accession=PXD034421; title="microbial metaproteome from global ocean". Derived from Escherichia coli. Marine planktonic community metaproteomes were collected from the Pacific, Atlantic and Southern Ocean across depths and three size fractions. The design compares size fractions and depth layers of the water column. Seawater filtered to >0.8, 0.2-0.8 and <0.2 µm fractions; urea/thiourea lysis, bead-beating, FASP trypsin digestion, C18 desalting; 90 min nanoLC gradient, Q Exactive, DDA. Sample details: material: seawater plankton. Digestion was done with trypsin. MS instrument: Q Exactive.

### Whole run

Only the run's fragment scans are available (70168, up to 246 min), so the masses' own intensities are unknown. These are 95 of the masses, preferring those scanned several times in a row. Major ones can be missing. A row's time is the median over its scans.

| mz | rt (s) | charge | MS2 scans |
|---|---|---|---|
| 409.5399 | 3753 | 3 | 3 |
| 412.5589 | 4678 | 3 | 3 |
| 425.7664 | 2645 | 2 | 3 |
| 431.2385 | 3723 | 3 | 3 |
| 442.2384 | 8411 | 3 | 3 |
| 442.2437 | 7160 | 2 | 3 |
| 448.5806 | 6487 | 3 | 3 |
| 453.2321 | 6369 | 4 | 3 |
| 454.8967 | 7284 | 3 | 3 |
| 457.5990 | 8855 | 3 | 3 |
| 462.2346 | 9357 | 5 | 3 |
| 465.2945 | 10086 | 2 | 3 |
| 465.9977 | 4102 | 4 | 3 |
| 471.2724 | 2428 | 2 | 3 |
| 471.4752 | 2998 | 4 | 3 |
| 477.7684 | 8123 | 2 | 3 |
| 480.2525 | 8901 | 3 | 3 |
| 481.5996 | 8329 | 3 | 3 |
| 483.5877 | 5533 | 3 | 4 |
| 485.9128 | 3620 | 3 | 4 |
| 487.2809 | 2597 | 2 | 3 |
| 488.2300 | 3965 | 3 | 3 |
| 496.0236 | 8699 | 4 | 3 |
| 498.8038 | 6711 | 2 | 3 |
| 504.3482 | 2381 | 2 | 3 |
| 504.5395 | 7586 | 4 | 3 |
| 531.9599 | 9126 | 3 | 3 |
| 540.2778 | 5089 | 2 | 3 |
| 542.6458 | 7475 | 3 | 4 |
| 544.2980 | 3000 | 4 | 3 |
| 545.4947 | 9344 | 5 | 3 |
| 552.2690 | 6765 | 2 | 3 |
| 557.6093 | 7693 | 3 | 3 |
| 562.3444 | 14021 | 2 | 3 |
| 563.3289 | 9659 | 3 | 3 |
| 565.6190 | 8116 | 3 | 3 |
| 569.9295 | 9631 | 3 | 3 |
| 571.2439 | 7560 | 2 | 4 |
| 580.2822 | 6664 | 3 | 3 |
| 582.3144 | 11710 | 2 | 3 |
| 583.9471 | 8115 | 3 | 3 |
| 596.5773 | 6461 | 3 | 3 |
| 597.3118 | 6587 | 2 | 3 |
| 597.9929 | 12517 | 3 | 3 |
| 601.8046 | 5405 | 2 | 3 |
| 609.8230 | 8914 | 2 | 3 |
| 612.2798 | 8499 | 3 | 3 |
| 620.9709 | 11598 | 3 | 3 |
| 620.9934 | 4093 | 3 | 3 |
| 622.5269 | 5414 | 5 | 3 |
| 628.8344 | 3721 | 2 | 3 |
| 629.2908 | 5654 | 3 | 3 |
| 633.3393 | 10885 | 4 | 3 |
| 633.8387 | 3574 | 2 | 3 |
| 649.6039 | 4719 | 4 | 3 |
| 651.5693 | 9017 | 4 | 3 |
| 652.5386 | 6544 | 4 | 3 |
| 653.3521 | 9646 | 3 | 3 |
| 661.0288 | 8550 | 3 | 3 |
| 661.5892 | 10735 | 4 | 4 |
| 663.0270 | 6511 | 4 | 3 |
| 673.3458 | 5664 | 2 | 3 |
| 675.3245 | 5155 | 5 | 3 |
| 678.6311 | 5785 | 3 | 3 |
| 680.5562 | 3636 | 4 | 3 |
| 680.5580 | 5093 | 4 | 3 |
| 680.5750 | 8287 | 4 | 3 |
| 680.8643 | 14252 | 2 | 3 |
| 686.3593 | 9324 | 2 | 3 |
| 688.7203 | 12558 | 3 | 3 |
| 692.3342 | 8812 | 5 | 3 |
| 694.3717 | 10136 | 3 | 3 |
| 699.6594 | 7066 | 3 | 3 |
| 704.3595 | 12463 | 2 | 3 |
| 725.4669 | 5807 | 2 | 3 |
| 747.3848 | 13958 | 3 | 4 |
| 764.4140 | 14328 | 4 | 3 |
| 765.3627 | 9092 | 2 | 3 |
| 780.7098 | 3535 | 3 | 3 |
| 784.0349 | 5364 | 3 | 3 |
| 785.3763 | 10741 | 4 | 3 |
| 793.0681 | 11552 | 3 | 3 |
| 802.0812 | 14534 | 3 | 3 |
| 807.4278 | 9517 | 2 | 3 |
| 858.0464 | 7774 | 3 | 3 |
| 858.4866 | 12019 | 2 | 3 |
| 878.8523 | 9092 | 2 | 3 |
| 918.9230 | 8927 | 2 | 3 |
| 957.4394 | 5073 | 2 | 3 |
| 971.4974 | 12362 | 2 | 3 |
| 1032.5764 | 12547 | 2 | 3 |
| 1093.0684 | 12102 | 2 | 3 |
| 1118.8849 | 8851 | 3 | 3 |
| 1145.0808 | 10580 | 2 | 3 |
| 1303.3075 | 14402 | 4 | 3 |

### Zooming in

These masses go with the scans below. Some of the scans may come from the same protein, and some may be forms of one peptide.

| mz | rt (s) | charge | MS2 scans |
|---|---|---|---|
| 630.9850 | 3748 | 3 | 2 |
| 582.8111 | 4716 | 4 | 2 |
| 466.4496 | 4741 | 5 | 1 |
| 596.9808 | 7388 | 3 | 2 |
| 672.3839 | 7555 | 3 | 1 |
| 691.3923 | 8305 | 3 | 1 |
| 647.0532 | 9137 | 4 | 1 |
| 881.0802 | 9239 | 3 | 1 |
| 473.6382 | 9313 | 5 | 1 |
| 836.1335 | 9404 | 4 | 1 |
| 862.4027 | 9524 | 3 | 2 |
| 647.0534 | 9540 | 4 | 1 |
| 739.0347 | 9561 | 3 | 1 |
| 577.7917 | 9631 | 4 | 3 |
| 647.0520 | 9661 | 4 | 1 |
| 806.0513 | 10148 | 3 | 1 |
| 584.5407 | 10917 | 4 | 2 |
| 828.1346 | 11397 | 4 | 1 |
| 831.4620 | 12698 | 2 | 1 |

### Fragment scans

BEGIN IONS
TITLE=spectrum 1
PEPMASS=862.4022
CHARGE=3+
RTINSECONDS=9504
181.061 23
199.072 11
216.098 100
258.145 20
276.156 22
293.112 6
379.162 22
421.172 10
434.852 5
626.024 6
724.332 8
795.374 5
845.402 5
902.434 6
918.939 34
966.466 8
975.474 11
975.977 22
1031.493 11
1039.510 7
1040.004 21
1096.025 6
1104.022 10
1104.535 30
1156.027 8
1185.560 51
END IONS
Labelled peaks: 276.156 [y2 +EK], 724.332 [y5 +WFN[Deamidated]], 795.374 [y6 +A], 918.939 [y15(2+)], 975.474 [y16(2+) +L], 1039.510 [y17(2+) +Q], 1104.022 [y18(2+) +E], 1185.560 [y19(2+) +Y], 216.098 [b2 +SQ], 379.162 [b3 +Y], 258.145 [y2-H2O], 966.466 [y16-H2O(2+)], 199.072 [b2-NH3], 293.112 [internal YE], 421.172 [internal QYE], 975.977 [y16(2+) iso1]
Top candidate: SQYEQLAEQNRKDAEAWFN[Deamidated]EK [highly likely, 90%]

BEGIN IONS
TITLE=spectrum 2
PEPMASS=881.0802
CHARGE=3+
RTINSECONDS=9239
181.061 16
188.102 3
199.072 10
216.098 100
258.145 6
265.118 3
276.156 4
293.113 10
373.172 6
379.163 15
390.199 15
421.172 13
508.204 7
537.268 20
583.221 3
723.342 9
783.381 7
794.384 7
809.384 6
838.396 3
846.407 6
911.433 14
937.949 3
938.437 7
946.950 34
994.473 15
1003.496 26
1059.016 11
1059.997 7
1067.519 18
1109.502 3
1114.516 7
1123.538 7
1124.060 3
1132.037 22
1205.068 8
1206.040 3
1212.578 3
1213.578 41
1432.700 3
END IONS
Against scan 1, this peptide measures about 56.03 Da heavier. The peaks in common include that scan's b2, b3 and y2. Shifted by that mass, divided by the ion's charge: that scan's y15(2+) to 946.950, y16(2+) to 1003.496, y17(2+) to 1067.519, y18(2+) to 1132.037, y19(2+) to 1213.578.
Labelled peaks: 276.156 [y2 +EK], 390.199 [y3 +N], 537.268 [y4 +F], 723.342 [y5 +W], 794.384 [y6 +A], 994.473 [y8 +AE], 1109.502 [y9 +D], 911.433 [y14(2+)], 946.950 [y15(2+) +A], 1003.496 [y16(2+) +L], 1067.519 [y17(2+) +Q], 1132.037 [y18(2+) +E], 1213.578 [y19(2+) +Y], 809.384 [y19(3+)], 216.098 [b2 +SQ], 379.163 [b3 +Y], 508.204 [b4 +E], 258.145 [y2-H2O], 373.172 [y3-NH3], 1432.700 [y11-H2O], 838.396 [y13-NH3(2+)], 937.949 [y15-H2O(2+)], 938.437 [y15-NH3(2+)], 1059.016 [y17-NH3(2+)], 1123.538 [y18-NH3(2+)], 1205.068 [y19-NH3(2+)], 199.072 [b2-NH3], 188.102 [a2], 265.118 [internal YE-CO], 293.113 [internal YE], 421.172 [internal QYE]
Top candidate: SQYEQLAEQNRK[Carbamidomethyl]DAEAWFNEK [about even, 60%]; else SQYEQLAE[Carbamidomethyl]QNRKDAEAWFNEK [less likely, 10%]; else something else [less likely, 30%]

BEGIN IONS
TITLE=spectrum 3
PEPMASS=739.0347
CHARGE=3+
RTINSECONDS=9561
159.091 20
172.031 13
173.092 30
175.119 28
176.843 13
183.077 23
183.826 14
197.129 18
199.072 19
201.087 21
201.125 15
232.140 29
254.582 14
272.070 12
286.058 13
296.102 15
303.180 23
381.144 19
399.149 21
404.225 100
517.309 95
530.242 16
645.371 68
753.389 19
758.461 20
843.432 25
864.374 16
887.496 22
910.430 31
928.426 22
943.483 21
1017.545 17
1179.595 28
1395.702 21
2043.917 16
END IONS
Labelled peaks: 175.119 [y1 +R], 232.140 [y2 +G], 303.180 [y3 +A], 404.225 [y4 +T], 517.309 [y5 +I], 645.371 [y6 +Q], 758.461 [y7 +L], 887.496 [y8 +E], 1179.595 [y10 +YE], 843.432 [y14(2+)], 943.483 [y16(2+) +SL], 201.087 [b2 +EA], 530.242 [b5 +ESL], 753.389 [y13-NH3(2+)], 183.077 [b2-H2O], 399.149 [b4-H2O], 173.092 [a2], 201.125 [internal SL]
Top candidate: EAESLYQSKYEELQITAGR [almost certain, 99%]

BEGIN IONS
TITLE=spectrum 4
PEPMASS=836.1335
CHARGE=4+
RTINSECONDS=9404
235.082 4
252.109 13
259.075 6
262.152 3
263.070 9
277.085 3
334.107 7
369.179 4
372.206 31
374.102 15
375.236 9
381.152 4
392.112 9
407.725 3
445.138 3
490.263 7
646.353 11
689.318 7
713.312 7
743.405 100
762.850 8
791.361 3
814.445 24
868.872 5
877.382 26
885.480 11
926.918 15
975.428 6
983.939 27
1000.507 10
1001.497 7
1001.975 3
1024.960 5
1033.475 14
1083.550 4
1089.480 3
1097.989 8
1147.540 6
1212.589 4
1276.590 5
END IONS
Labelled peaks: 262.152 [y2 +SR], 375.236 [y3 +L], 490.263 [y4 +D], 646.353 [y6 +GV], 743.405 [y7 +P], 372.206 [y7(2+)], 814.445 [y8 +A], 407.725 [y8(2+)], 885.480 [y9 +A], 1000.507 [y10 +D], 1147.540 [y11 +M[Oxidation]], 1276.590 [y12 +E], 252.109 [b2 +NH], 381.152 [b3 +E], 713.312 [b12(2+)], 762.850 [b13(2+) +V], 791.361 [b14(2+) +G], 877.382 [b16(2+) +GD], 926.918 [b17(2+) +V], 983.939 [b18(2+) +N], 1033.475 [b19(2+) +V], 689.318 [b19(3+)], 1097.989 [b20(2+) +E], 1083.550 [y11-CH4SO], 1212.589 [y12-CH4SO], 235.082 [b2-NH3], 868.872 [b16-NH3(2+)], 975.428 [b18-NH3(2+)], 1024.960 [b19-NH3(2+)], 1089.480 [b20-NH3(2+)], 259.075 [internal EM[Oxidation]-H2O], 263.070 [internal M[Oxidation]D], 277.085 [internal EM[Oxidation]], 334.107 [internal M[Oxidation]DA], 369.179 [internal PGVD], 374.102 [internal EM[Oxidation]D-H2O], 392.112 [internal EM[Oxidation]D]
Top candidate: NHEEEM[Oxidation]NALRGQVGGDVNVEM[Oxidation]DAAPGVDLSR [almost certain, 99%]

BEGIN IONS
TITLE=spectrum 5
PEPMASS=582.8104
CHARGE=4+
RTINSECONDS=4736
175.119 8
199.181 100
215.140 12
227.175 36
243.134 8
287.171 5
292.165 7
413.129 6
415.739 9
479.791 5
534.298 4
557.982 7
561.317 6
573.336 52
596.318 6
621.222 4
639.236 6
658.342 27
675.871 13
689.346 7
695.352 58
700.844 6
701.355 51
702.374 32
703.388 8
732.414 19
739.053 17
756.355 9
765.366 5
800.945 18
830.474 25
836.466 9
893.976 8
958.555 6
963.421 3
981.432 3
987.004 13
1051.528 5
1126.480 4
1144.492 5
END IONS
Labelled peaks: 175.119 [y1 +R], 573.336 [y5], 287.171 [y5(2+)], 702.374 [y6 +E], 830.474 [y7 +K], 415.739 [y7(2+)], 958.555 [y8 +K], 479.791 [y8(2+)], 561.317 [y9(2+) +Y], 675.871 [y11(2+) +TQ], 732.414 [y12(2+) +L], 800.945 [y13(2+) +H], 534.298 [y13(3+)], 836.466 [y14(2+) +A], 557.982 [y14(3+)], 893.976 [y15(2+) +D], 596.318 [y15(3+)], 987.004 [y17(2+) +GE], 658.342 [y17(3+)], 1051.528 [y18(2+) +E], 701.355 [y18(3+)], 739.053 [y19(3+) +L], 227.175 [b2 +LL], 199.181 [a2], 215.140 [internal LT], 243.134 [internal LE], 292.165 [internal YK]
Top candidate: LLEGEDAHLTQYKKEPVTTR [almost certain, 99%]

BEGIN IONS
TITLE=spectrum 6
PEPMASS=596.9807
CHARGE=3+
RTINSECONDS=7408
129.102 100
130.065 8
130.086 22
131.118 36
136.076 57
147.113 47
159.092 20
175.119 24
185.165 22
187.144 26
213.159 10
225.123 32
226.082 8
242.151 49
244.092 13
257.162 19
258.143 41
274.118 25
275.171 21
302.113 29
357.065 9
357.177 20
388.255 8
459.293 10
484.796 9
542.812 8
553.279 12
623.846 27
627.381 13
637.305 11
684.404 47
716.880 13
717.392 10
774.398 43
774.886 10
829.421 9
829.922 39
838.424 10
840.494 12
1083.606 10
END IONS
Labelled peaks: 147.113 [y1 +K], 275.171 [y2 +Q], 388.255 [y3 +I], 459.293 [y4 +A], 627.381 [y6 +PA], 684.404 [y7 +G], 840.494 [y8 +K[Formyl]], 484.796 [y9(2+) +K], 1083.606 [y10 +D], 623.846 [y11(2+) +Y], 716.880 [y12(2+) +W], 774.398 [y13(2+) +D], 838.424 [y14(2+) +Q], 242.151 [b2 +IQ], 357.177 [b3 +D], 553.279 [b8(2+)], 129.102 [y1-H2O], 130.086 [y1-NH3], 257.162 [y2-H2O], 258.143 [y2-NH3], 829.421 [y14-H2O(2+)], 829.922 [y14-NH3(2+)], 225.123 [b2-NH3], 244.092 [internal QD], 274.118 [internal DW-CO], 302.113 [internal DW], 136.076 [imm(Y)], 159.092 [imm(W)]
Top candidate: IQDWYDKK[Formyl]GPAAIQK [highly likely, 90%]

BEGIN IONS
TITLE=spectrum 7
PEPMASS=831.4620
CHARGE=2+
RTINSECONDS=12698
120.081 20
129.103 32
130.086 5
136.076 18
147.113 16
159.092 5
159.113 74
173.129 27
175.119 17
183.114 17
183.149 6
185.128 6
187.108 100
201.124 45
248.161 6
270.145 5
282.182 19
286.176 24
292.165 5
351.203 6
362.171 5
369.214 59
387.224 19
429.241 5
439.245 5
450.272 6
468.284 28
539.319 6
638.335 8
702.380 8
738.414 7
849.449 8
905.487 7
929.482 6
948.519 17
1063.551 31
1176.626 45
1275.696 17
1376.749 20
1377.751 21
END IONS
Labelled peaks: 147.113 [y1 +K], 248.161 [y2 +T], 539.319 [y4 +KY], 702.380 [y5 +Y], 849.449 [y6 +F], 948.519 [y7 +V], 1063.551 [y8 +D], 1176.626 [y9 +I], 1275.696 [y10 +V], 1376.749 [y11 +T], 738.414 [y12(2+) +V], 187.108 [b2 +SV], 286.176 [b3 +V], 387.224 [b4 +T], 129.103 [y1-H2O], 130.086 [y1-NH3], 369.214 [b4-H2O], 468.284 [b5-H2O], 159.113 [a2], 173.129 [internal VT-CO], 183.114 [internal VT-H2O], 201.124 [internal VT], 292.165 [internal YK], 362.171 [internal DVF], 120.081 [imm(F)], 136.076 [imm(Y)], 1377.751 [y11 iso1]
Top candidate: SVVTVIDVFYKYTK [almost certain, 99%]

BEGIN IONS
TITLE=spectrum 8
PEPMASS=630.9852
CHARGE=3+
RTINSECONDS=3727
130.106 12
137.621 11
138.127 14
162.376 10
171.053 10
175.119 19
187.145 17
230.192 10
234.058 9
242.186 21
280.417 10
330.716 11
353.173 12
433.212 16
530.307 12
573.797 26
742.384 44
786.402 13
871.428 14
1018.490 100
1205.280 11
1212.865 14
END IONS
Labelled peaks: nothing assigned
Top candidate: not identified

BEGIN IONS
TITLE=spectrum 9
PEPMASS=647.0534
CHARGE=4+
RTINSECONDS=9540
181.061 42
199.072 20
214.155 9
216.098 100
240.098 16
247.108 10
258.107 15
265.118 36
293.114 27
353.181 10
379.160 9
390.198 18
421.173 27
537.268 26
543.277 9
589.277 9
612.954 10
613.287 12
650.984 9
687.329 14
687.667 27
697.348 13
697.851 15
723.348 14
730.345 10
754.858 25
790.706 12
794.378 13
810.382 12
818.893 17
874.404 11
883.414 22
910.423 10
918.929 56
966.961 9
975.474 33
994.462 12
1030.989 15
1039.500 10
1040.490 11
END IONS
The same neutral mass as scan 1, at another charge. A modification may sit on another residue here, which would move the fragments between the two sites. Recurring here: that scan's b2, b3, y15(2+), y16(2+) and y17(2+).
Labelled peaks: 390.198 [y3 +NEK], 537.268 [y4 +F], 723.348 [y5 +W], 794.378 [y6 +A], 994.462 [y8 +AE], 697.348 [y11(2+) +RKD], 754.858 [y12(2+) +N[Deamidated]], 818.893 [y13(2+) +Q], 883.414 [y14(2+) +E], 589.277 [y14(3+)], 918.929 [y15(2+) +A], 612.954 [y15(3+)], 975.474 [y16(2+) +L], 1039.500 [y17(2+) +Q], 790.706 [y19(3+) +YE], 216.098 [b2 +SQ], 379.160 [b3 +Y], 810.382 [y13-NH3(2+)], 874.404 [y14-H2O(2+)], 910.423 [y15-NH3(2+)], 966.961 [y16-NH3(2+)], 1030.989 [y17-NH3(2+)], 199.072 [b2-NH3], 730.345 [b12-NH3(2+)], 240.098 [internal EQ-H2O], 258.107 [internal EQ], 265.118 [internal YE-CO], 293.114 [internal YE], 421.173 [internal QYE], 613.287 [y15(3+) iso1], 697.851 [y11(2+) iso1]
Top candidate: SQYEQLAEQN[Deamidated]RKDAEAWFNEK [more likely than not, 80%]; else something else [less likely, 20%]

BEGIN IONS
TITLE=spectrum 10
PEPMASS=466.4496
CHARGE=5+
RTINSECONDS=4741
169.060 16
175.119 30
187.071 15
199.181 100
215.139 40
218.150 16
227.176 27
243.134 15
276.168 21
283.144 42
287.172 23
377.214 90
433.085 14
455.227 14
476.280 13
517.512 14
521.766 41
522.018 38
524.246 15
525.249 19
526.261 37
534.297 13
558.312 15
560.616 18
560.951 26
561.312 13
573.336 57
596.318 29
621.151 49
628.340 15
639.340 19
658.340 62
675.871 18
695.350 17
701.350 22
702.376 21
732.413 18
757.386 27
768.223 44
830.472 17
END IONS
Same neutral mass as scan 5, in a different charge state and at about the same time. The peaks in common include scan 5's y7, y9(2+), y11(2+), y12(2+), y13(3+), y15(3+), y17(3+) and y18(3+).
Labelled peaks: 175.119 [y1 +R], 276.168 [y2 +T], 377.214 [y3 +T], 476.280 [y4 +V], 573.336 [y5 +P], 287.172 [y5(2+)], 702.376 [y6 +E], 830.472 [y7 +K], 561.312 [y9(2+) +YK], 675.871 [y11(2+) +TQ], 732.413 [y12(2+) +L], 534.297 [y13(3+) +H], 596.318 [y15(3+) +DA], 639.340 [y16(3+) +E], 658.340 [y17(3+) +G], 701.350 [y18(3+) +E], 227.176 [b2 +LL], 199.181 [a2], 169.060 [internal EG-H2O], 187.071 [internal EG], 215.139 [internal LT], 243.134 [internal LE]
Top candidate: LLEGEDAHLTQYKKEPVTTR [almost certain, 99%]

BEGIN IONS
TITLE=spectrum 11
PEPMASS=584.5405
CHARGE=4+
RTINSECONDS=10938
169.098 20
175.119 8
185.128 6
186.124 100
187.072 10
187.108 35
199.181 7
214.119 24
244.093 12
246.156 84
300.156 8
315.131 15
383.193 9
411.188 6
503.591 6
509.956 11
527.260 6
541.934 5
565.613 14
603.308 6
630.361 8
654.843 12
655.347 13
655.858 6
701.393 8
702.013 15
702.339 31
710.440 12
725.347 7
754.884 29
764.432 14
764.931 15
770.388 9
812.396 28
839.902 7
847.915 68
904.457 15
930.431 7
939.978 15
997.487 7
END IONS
Labelled peaks: 175.119 [y1 +R], 246.156 [y2 +A], 630.361 [y5 +LK[Formyl]D], 701.393 [y6 +A], 654.843 [y11(2+)], 754.884 [y13(2+) +AE], 503.591 [y13(3+)], 812.396 [y14(2+) +D], 541.934 [y14(3+)], 847.915 [y15(2+) +A], 565.613 [y15(3+)], 904.457 [y16(2+) +I], 603.308 [y16(3+)], 939.978 [y17(2+) +A], 997.487 [y18(2+) +D], 214.119 [b2 +NV], 186.124 [a2], 185.128 [internal AI], 187.072 [internal DA], 244.093 [internal QD], 300.156 [internal DAI], 315.131 [internal QDA], 655.347 [y11(2+) iso1]
Top candidate: NVQDAIADAEQRGEHALK[Formyl]DAR [highly likely, 85%]; else something else [less likely, 15%]

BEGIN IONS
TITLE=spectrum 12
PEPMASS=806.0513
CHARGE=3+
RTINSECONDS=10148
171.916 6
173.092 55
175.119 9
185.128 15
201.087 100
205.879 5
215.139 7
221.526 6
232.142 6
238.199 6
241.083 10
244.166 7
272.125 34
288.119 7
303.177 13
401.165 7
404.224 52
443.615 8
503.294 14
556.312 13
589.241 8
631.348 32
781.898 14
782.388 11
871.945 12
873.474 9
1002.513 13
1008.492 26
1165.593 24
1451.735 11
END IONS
Labelled peaks: 175.119 [y1 +R], 232.142 [y2 +G], 303.177 [y3 +A], 404.224 [y4 +T], 503.294 [y5 +V], 631.348 [y6 +Q], 873.474 [y8 +EL], 1002.513 [y9 +E], 1165.593 [y10 +Y], 1451.735 [y12 +TK[Carbamidomethyl]], 871.945 [y14(2+) +YQ], 1008.492 [y16(2+) +SW], 201.087 [b2 +AE], 272.125 [b3 +A], 401.165 [b4 +E], 781.898 [y13-NH3(2+)], 173.092 [a2], 288.119 [internal AES]
Top candidate: AEAESWYQTK[Carbamidomethyl]YEELQVTAGR [more likely than not, 70%]; else something else [less likely, 30%]

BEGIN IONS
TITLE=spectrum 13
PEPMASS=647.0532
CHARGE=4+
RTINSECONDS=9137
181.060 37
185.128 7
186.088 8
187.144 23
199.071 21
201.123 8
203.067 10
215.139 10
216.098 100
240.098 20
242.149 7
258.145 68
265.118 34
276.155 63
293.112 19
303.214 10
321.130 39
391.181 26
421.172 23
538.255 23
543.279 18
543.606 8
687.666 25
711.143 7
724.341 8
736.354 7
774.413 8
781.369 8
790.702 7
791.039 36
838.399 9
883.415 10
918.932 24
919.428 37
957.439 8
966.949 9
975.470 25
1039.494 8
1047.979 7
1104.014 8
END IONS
Same neutral mass as scan 1, in a different charge state, but 6 min earlier. The peaks in common include scan 1's b2, y2, y5, y15(2+), y16(2+), y17(2+) and y18(2+).
Labelled peaks: 276.155 [y2 +EK], 391.181 [y3 +N[Deamidated]], 538.255 [y4 +F], 724.341 [y5 +W], 883.415 [y14(2+)], 918.932 [y15(2+) +A], 975.470 [y16(2+) +L], 1039.494 [y17(2+) +Q], 1104.014 [y18(2+) +E], 736.354 [y18(3+)], 790.702 [y19(3+) +Y], 216.098 [b2 +SQ], 258.145 [y2-H2O], 966.949 [y16-NH3(2+)], 199.071 [b2-NH3], 185.128 [internal LA], 242.149 [internal QL], 265.118 [internal YE-CO], 293.112 [internal YE], 421.172 [internal QYE], 919.428 [y15(2+) iso1]
Top candidate: SQYEQLAEQNRKDAEAWFN[Deamidated]EK [almost certain, 99%]

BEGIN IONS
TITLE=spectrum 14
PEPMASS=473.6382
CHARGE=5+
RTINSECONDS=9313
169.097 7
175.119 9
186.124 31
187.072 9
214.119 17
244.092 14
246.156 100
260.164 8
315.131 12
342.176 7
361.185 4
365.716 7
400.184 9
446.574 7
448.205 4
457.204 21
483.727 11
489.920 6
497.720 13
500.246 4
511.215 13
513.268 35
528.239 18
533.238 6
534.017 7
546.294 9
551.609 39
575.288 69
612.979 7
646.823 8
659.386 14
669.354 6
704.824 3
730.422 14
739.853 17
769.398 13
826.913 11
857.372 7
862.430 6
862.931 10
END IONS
Relative to scan 11, the neutral mass is about 29.02 Da heavier. The peaks in common include that scan's b2, y1 and y2. Shifted by that mass, divided by the ion's charge: that scan's y5 to 659.386, y6 to 730.422, y11(2+) to 669.354, y13(2+) to 769.398, y13(3+) to 513.268.
Labelled peaks: 175.119 [y1 +R], 246.156 [y2 +A], 361.185 [y3 +D], 546.294 [y4 +K[Carbamidomethyl]], 659.386 [y5 +L], 730.422 [y6 +A], 365.716 [y6(2+)], 669.354 [y11(2+)], 446.574 [y11(3+)], 769.398 [y13(2+) +AE], 513.268 [y13(3+)], 826.913 [y14(2+) +D], 551.609 [y14(3+)], 862.430 [y15(2+) +A], 575.288 [y15(3+)], 612.979 [y16(3+) +I], 214.119 [b2 +NV], 342.176 [b3 +Q], 457.204 [b4 +D], 528.239 [b5 +A], 511.215 [b5-NH3], 186.124 [a2], 500.246 [a5], 187.072 [internal DA], 244.092 [internal QD], 315.131 [internal QDA], 862.931 [y15(2+) iso1]
Top candidate: NVQDAIADAEQRGEHALK[Carbamidomethyl]DAR [highly likely, 85%]; else NVQDAIADAEQRGEHALKD[Carbamidomethyl]AR [less likely, 5%]

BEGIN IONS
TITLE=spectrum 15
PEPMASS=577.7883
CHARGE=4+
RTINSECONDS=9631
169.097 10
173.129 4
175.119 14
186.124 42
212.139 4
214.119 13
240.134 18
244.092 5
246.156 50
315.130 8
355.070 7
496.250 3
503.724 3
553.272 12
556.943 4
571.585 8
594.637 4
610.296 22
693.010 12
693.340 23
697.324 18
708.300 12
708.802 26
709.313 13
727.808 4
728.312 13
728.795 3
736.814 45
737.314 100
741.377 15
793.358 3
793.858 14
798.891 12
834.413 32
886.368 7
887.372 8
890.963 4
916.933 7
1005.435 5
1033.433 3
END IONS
Against scan 14, the neutral mass is about 56.03 Da lighter. Recurring here: scan 14's b2, y1 and y2. Shifted by that mass, divided by the ion's charge: scan 14's y13(2+) to 741.377, y14(2+) to 798.891, y15(2+) to 834.413.
Labelled peaks: 175.119 [y1 +R], 246.156 [y2 +A], 741.377 [y13(2+)], 798.891 [y14(2+) +D], 834.413 [y15(2+) +A], 214.119 [b2 +NV], 186.124 [a2], 315.130 [internal QDA]
Top candidate: NVQDAIADAEQ[Deamidated]RGEHALKDAR [more likely than not, 70%]; else NVQDAIADAEQR[Deamidated]GEHALKDAR [less likely, 5%]; else something else [less likely, 25%]

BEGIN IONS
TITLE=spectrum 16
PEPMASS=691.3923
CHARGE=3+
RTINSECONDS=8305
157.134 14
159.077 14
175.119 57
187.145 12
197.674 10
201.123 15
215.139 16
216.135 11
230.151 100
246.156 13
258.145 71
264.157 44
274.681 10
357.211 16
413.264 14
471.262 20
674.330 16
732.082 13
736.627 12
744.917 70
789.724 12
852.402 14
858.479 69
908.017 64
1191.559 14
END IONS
Labelled peaks: 175.119 [y1 +R], 744.917 [y16(2+)], 858.479 [y18(2+) +NL], 908.017 [y19(2+) +V], 258.145 [b2 +[Carbamidomethyl]-SL], 357.211 [b3 +V], 471.262 [b4 +N], 230.151 [a2], 201.123 [internal SI], 216.135 [internal SK]
Top candidate: [Carbamidomethyl]-SLVNLGGSKSISISVARGGGR [about even, 40%]; else something else [about even, 60%]

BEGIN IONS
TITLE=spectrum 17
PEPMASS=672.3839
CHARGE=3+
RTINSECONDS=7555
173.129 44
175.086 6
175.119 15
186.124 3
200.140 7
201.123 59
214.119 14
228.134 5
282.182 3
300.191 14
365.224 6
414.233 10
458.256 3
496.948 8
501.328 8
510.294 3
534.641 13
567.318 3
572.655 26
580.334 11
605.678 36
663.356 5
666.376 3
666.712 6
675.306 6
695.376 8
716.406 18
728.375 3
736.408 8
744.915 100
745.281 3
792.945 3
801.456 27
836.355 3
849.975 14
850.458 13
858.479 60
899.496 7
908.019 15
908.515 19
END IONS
Labelled peaks: 175.119 [y1 +R], 580.334 [y12(2+)], 716.406 [y15(2+) +GSK], 744.915 [y16(2+) +G], 801.456 [y17(2+) +L], 858.479 [y18(2+) +N], 572.655 [y18(3+)], 908.019 [y19(2+) +V], 605.678 [y19(3+)], 201.123 [b2 +SL], 300.191 [b3 +V], 414.233 [b4 +N], 736.408 [y16-NH3(2+)], 792.945 [y17-NH3(2+)], 849.975 [y18-NH3(2+)], 899.496 [y19-NH3(2+)], 282.182 [b3-H2O], 510.294 [b5-NH3], 567.318 [b6-NH3], 173.129 [a2], 666.376 [prec-H2O(3+)], 666.712 [prec-NH3(3+)], 186.124 [internal VN-CO], 200.140 [internal NL-CO], 214.119 [internal VN], 228.134 [internal NL], 908.515 [y19(2+) iso1]
Top candidate: SLVNLGGSKSISISVARGGGR [highly likely, 90%]

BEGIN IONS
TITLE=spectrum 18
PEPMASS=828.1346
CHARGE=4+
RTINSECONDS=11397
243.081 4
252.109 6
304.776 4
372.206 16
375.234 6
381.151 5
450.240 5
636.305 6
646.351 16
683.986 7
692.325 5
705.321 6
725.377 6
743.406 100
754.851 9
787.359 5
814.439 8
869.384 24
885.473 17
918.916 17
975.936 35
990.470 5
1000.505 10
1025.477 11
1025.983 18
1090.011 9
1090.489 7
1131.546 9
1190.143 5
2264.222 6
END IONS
Against scan 4, this peptide measures about 32.00 Da lighter. Shared peaks include scan 4's b3, y3, y6, y7, y7(2+), y8, y9 and y10.
Labelled peaks: 375.234 [y3 +LSR], 646.351 [y6 +GVD], 743.406 [y7 +P], 372.206 [y7(2+)], 814.439 [y8 +A], 885.473 [y9 +A], 1000.505 [y10 +D], 1131.546 [y11 +M], 252.109 [b2 +NH], 381.151 [b3 +E], 705.321 [b12(2+)], 754.851 [b13(2+) +V], 869.384 [b16(2+) +GGD], 918.916 [b17(2+) +V], 975.936 [b18(2+) +N], 1025.477 [b19(2+) +V], 683.986 [b19(3+)], 1025.983 [b19(2+) iso1]
Top candidate: NHEEEMNALRGQVGGDVNVEMDAAPGVDLSR [almost certain, 99%]

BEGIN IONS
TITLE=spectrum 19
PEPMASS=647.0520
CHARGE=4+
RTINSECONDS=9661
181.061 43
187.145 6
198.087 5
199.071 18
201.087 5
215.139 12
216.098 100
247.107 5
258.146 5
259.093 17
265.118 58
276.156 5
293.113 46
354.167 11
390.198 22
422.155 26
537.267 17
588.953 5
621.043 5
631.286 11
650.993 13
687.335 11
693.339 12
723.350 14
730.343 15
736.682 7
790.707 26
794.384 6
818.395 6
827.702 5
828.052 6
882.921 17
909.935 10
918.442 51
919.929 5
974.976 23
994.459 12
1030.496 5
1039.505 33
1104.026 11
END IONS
The same precursor as scan 13, but 9 min later. A modification may sit on another residue here, which would move the fragments between the two sites. Shared peaks include that scan's b2, y2, y17(2+), y18(2+) and y19(3+).
Labelled peaks: 276.156 [y2 +EK], 390.198 [y3 +N], 537.267 [y4 +F], 723.350 [y5 +W], 794.384 [y6 +A], 994.459 [y8 +AE], 818.395 [y13(2+)], 882.921 [y14(2+) +E], 588.953 [y14(3+)], 918.442 [y15(2+) +A], 974.976 [y16(2+) +L], 1039.505 [y17(2+) +Q[Deamidated]], 693.339 [y17(3+)], 1104.026 [y18(2+) +E], 790.707 [y19(3+) +Y], 216.098 [b2 +SQ], 258.146 [y2-H2O], 909.935 [y15-NH3(2+)], 1030.496 [y17-H2O(2+)], 198.087 [b2-H2O], 199.071 [b2-NH3], 730.343 [b12-NH3(2+)], 201.087 [internal AE], 259.093 [internal EQ[Deamidated]], 265.118 [internal YE-CO], 293.113 [internal YE], 422.155 [internal YEQ[Deamidated]]
Top candidate: SQYEQ[Deamidated]LAEQNRKDAEAWFNEK [almost certain, 98%]

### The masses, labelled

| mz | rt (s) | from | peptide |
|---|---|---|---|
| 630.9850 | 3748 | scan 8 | unknown |
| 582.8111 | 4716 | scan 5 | LLEGEDAHLTQYKKEPVTTR |
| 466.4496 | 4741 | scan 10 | LLEGEDAHLTQYKKEPVTTR |
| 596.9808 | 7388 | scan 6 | IQDWYDKK[Formyl]GPAAIQK |
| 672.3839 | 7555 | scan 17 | SLVNLGGSKSISISVARGGGR |
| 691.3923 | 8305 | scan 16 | [Carbamidomethyl]-SLVNLGGSKSISISVARGGGR (only a guess) |
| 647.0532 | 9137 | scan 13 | SQYEQLAEQNRKDAEAWFN[Deamidated]EK |
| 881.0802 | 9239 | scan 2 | SQYEQLAEQNRK[Carbamidomethyl]DAEAWFNEK (uncertain) |
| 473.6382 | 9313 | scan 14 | NVQDAIADAEQRGEHALK[Carbamidomethyl]DAR (site uncertain) |
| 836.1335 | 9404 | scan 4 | NHEEEM[Oxidation]NALRGQVGGDVNVEM[Oxidation]DAAPGVDLSR |
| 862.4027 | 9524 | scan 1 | SQYEQLAEQNRKDAEAWFN[Deamidated]EK |
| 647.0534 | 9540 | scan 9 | SQYEQLAEQN[Deamidated]RKDAEAWFNEK (uncertain) |
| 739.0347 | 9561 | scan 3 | EAESLYQSKYEELQITAGR |
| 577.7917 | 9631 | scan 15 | NVQDAIADAEQ[Deamidated]RGEHALKDAR (uncertain) |
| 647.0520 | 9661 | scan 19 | SQYEQ[Deamidated]LAEQNRKDAEAWFNEK |
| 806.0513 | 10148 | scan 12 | AEAESWYQTK[Carbamidomethyl]YEELQVTAGR (uncertain) |
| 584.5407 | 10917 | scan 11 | NVQDAIADAEQRGEHALK[Formyl]DAR |
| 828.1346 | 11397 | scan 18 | NHEEEMNALRGQVGGDVNVEMDAAPGVDLSR |
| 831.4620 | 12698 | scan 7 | SVVTVIDVFYKYTK |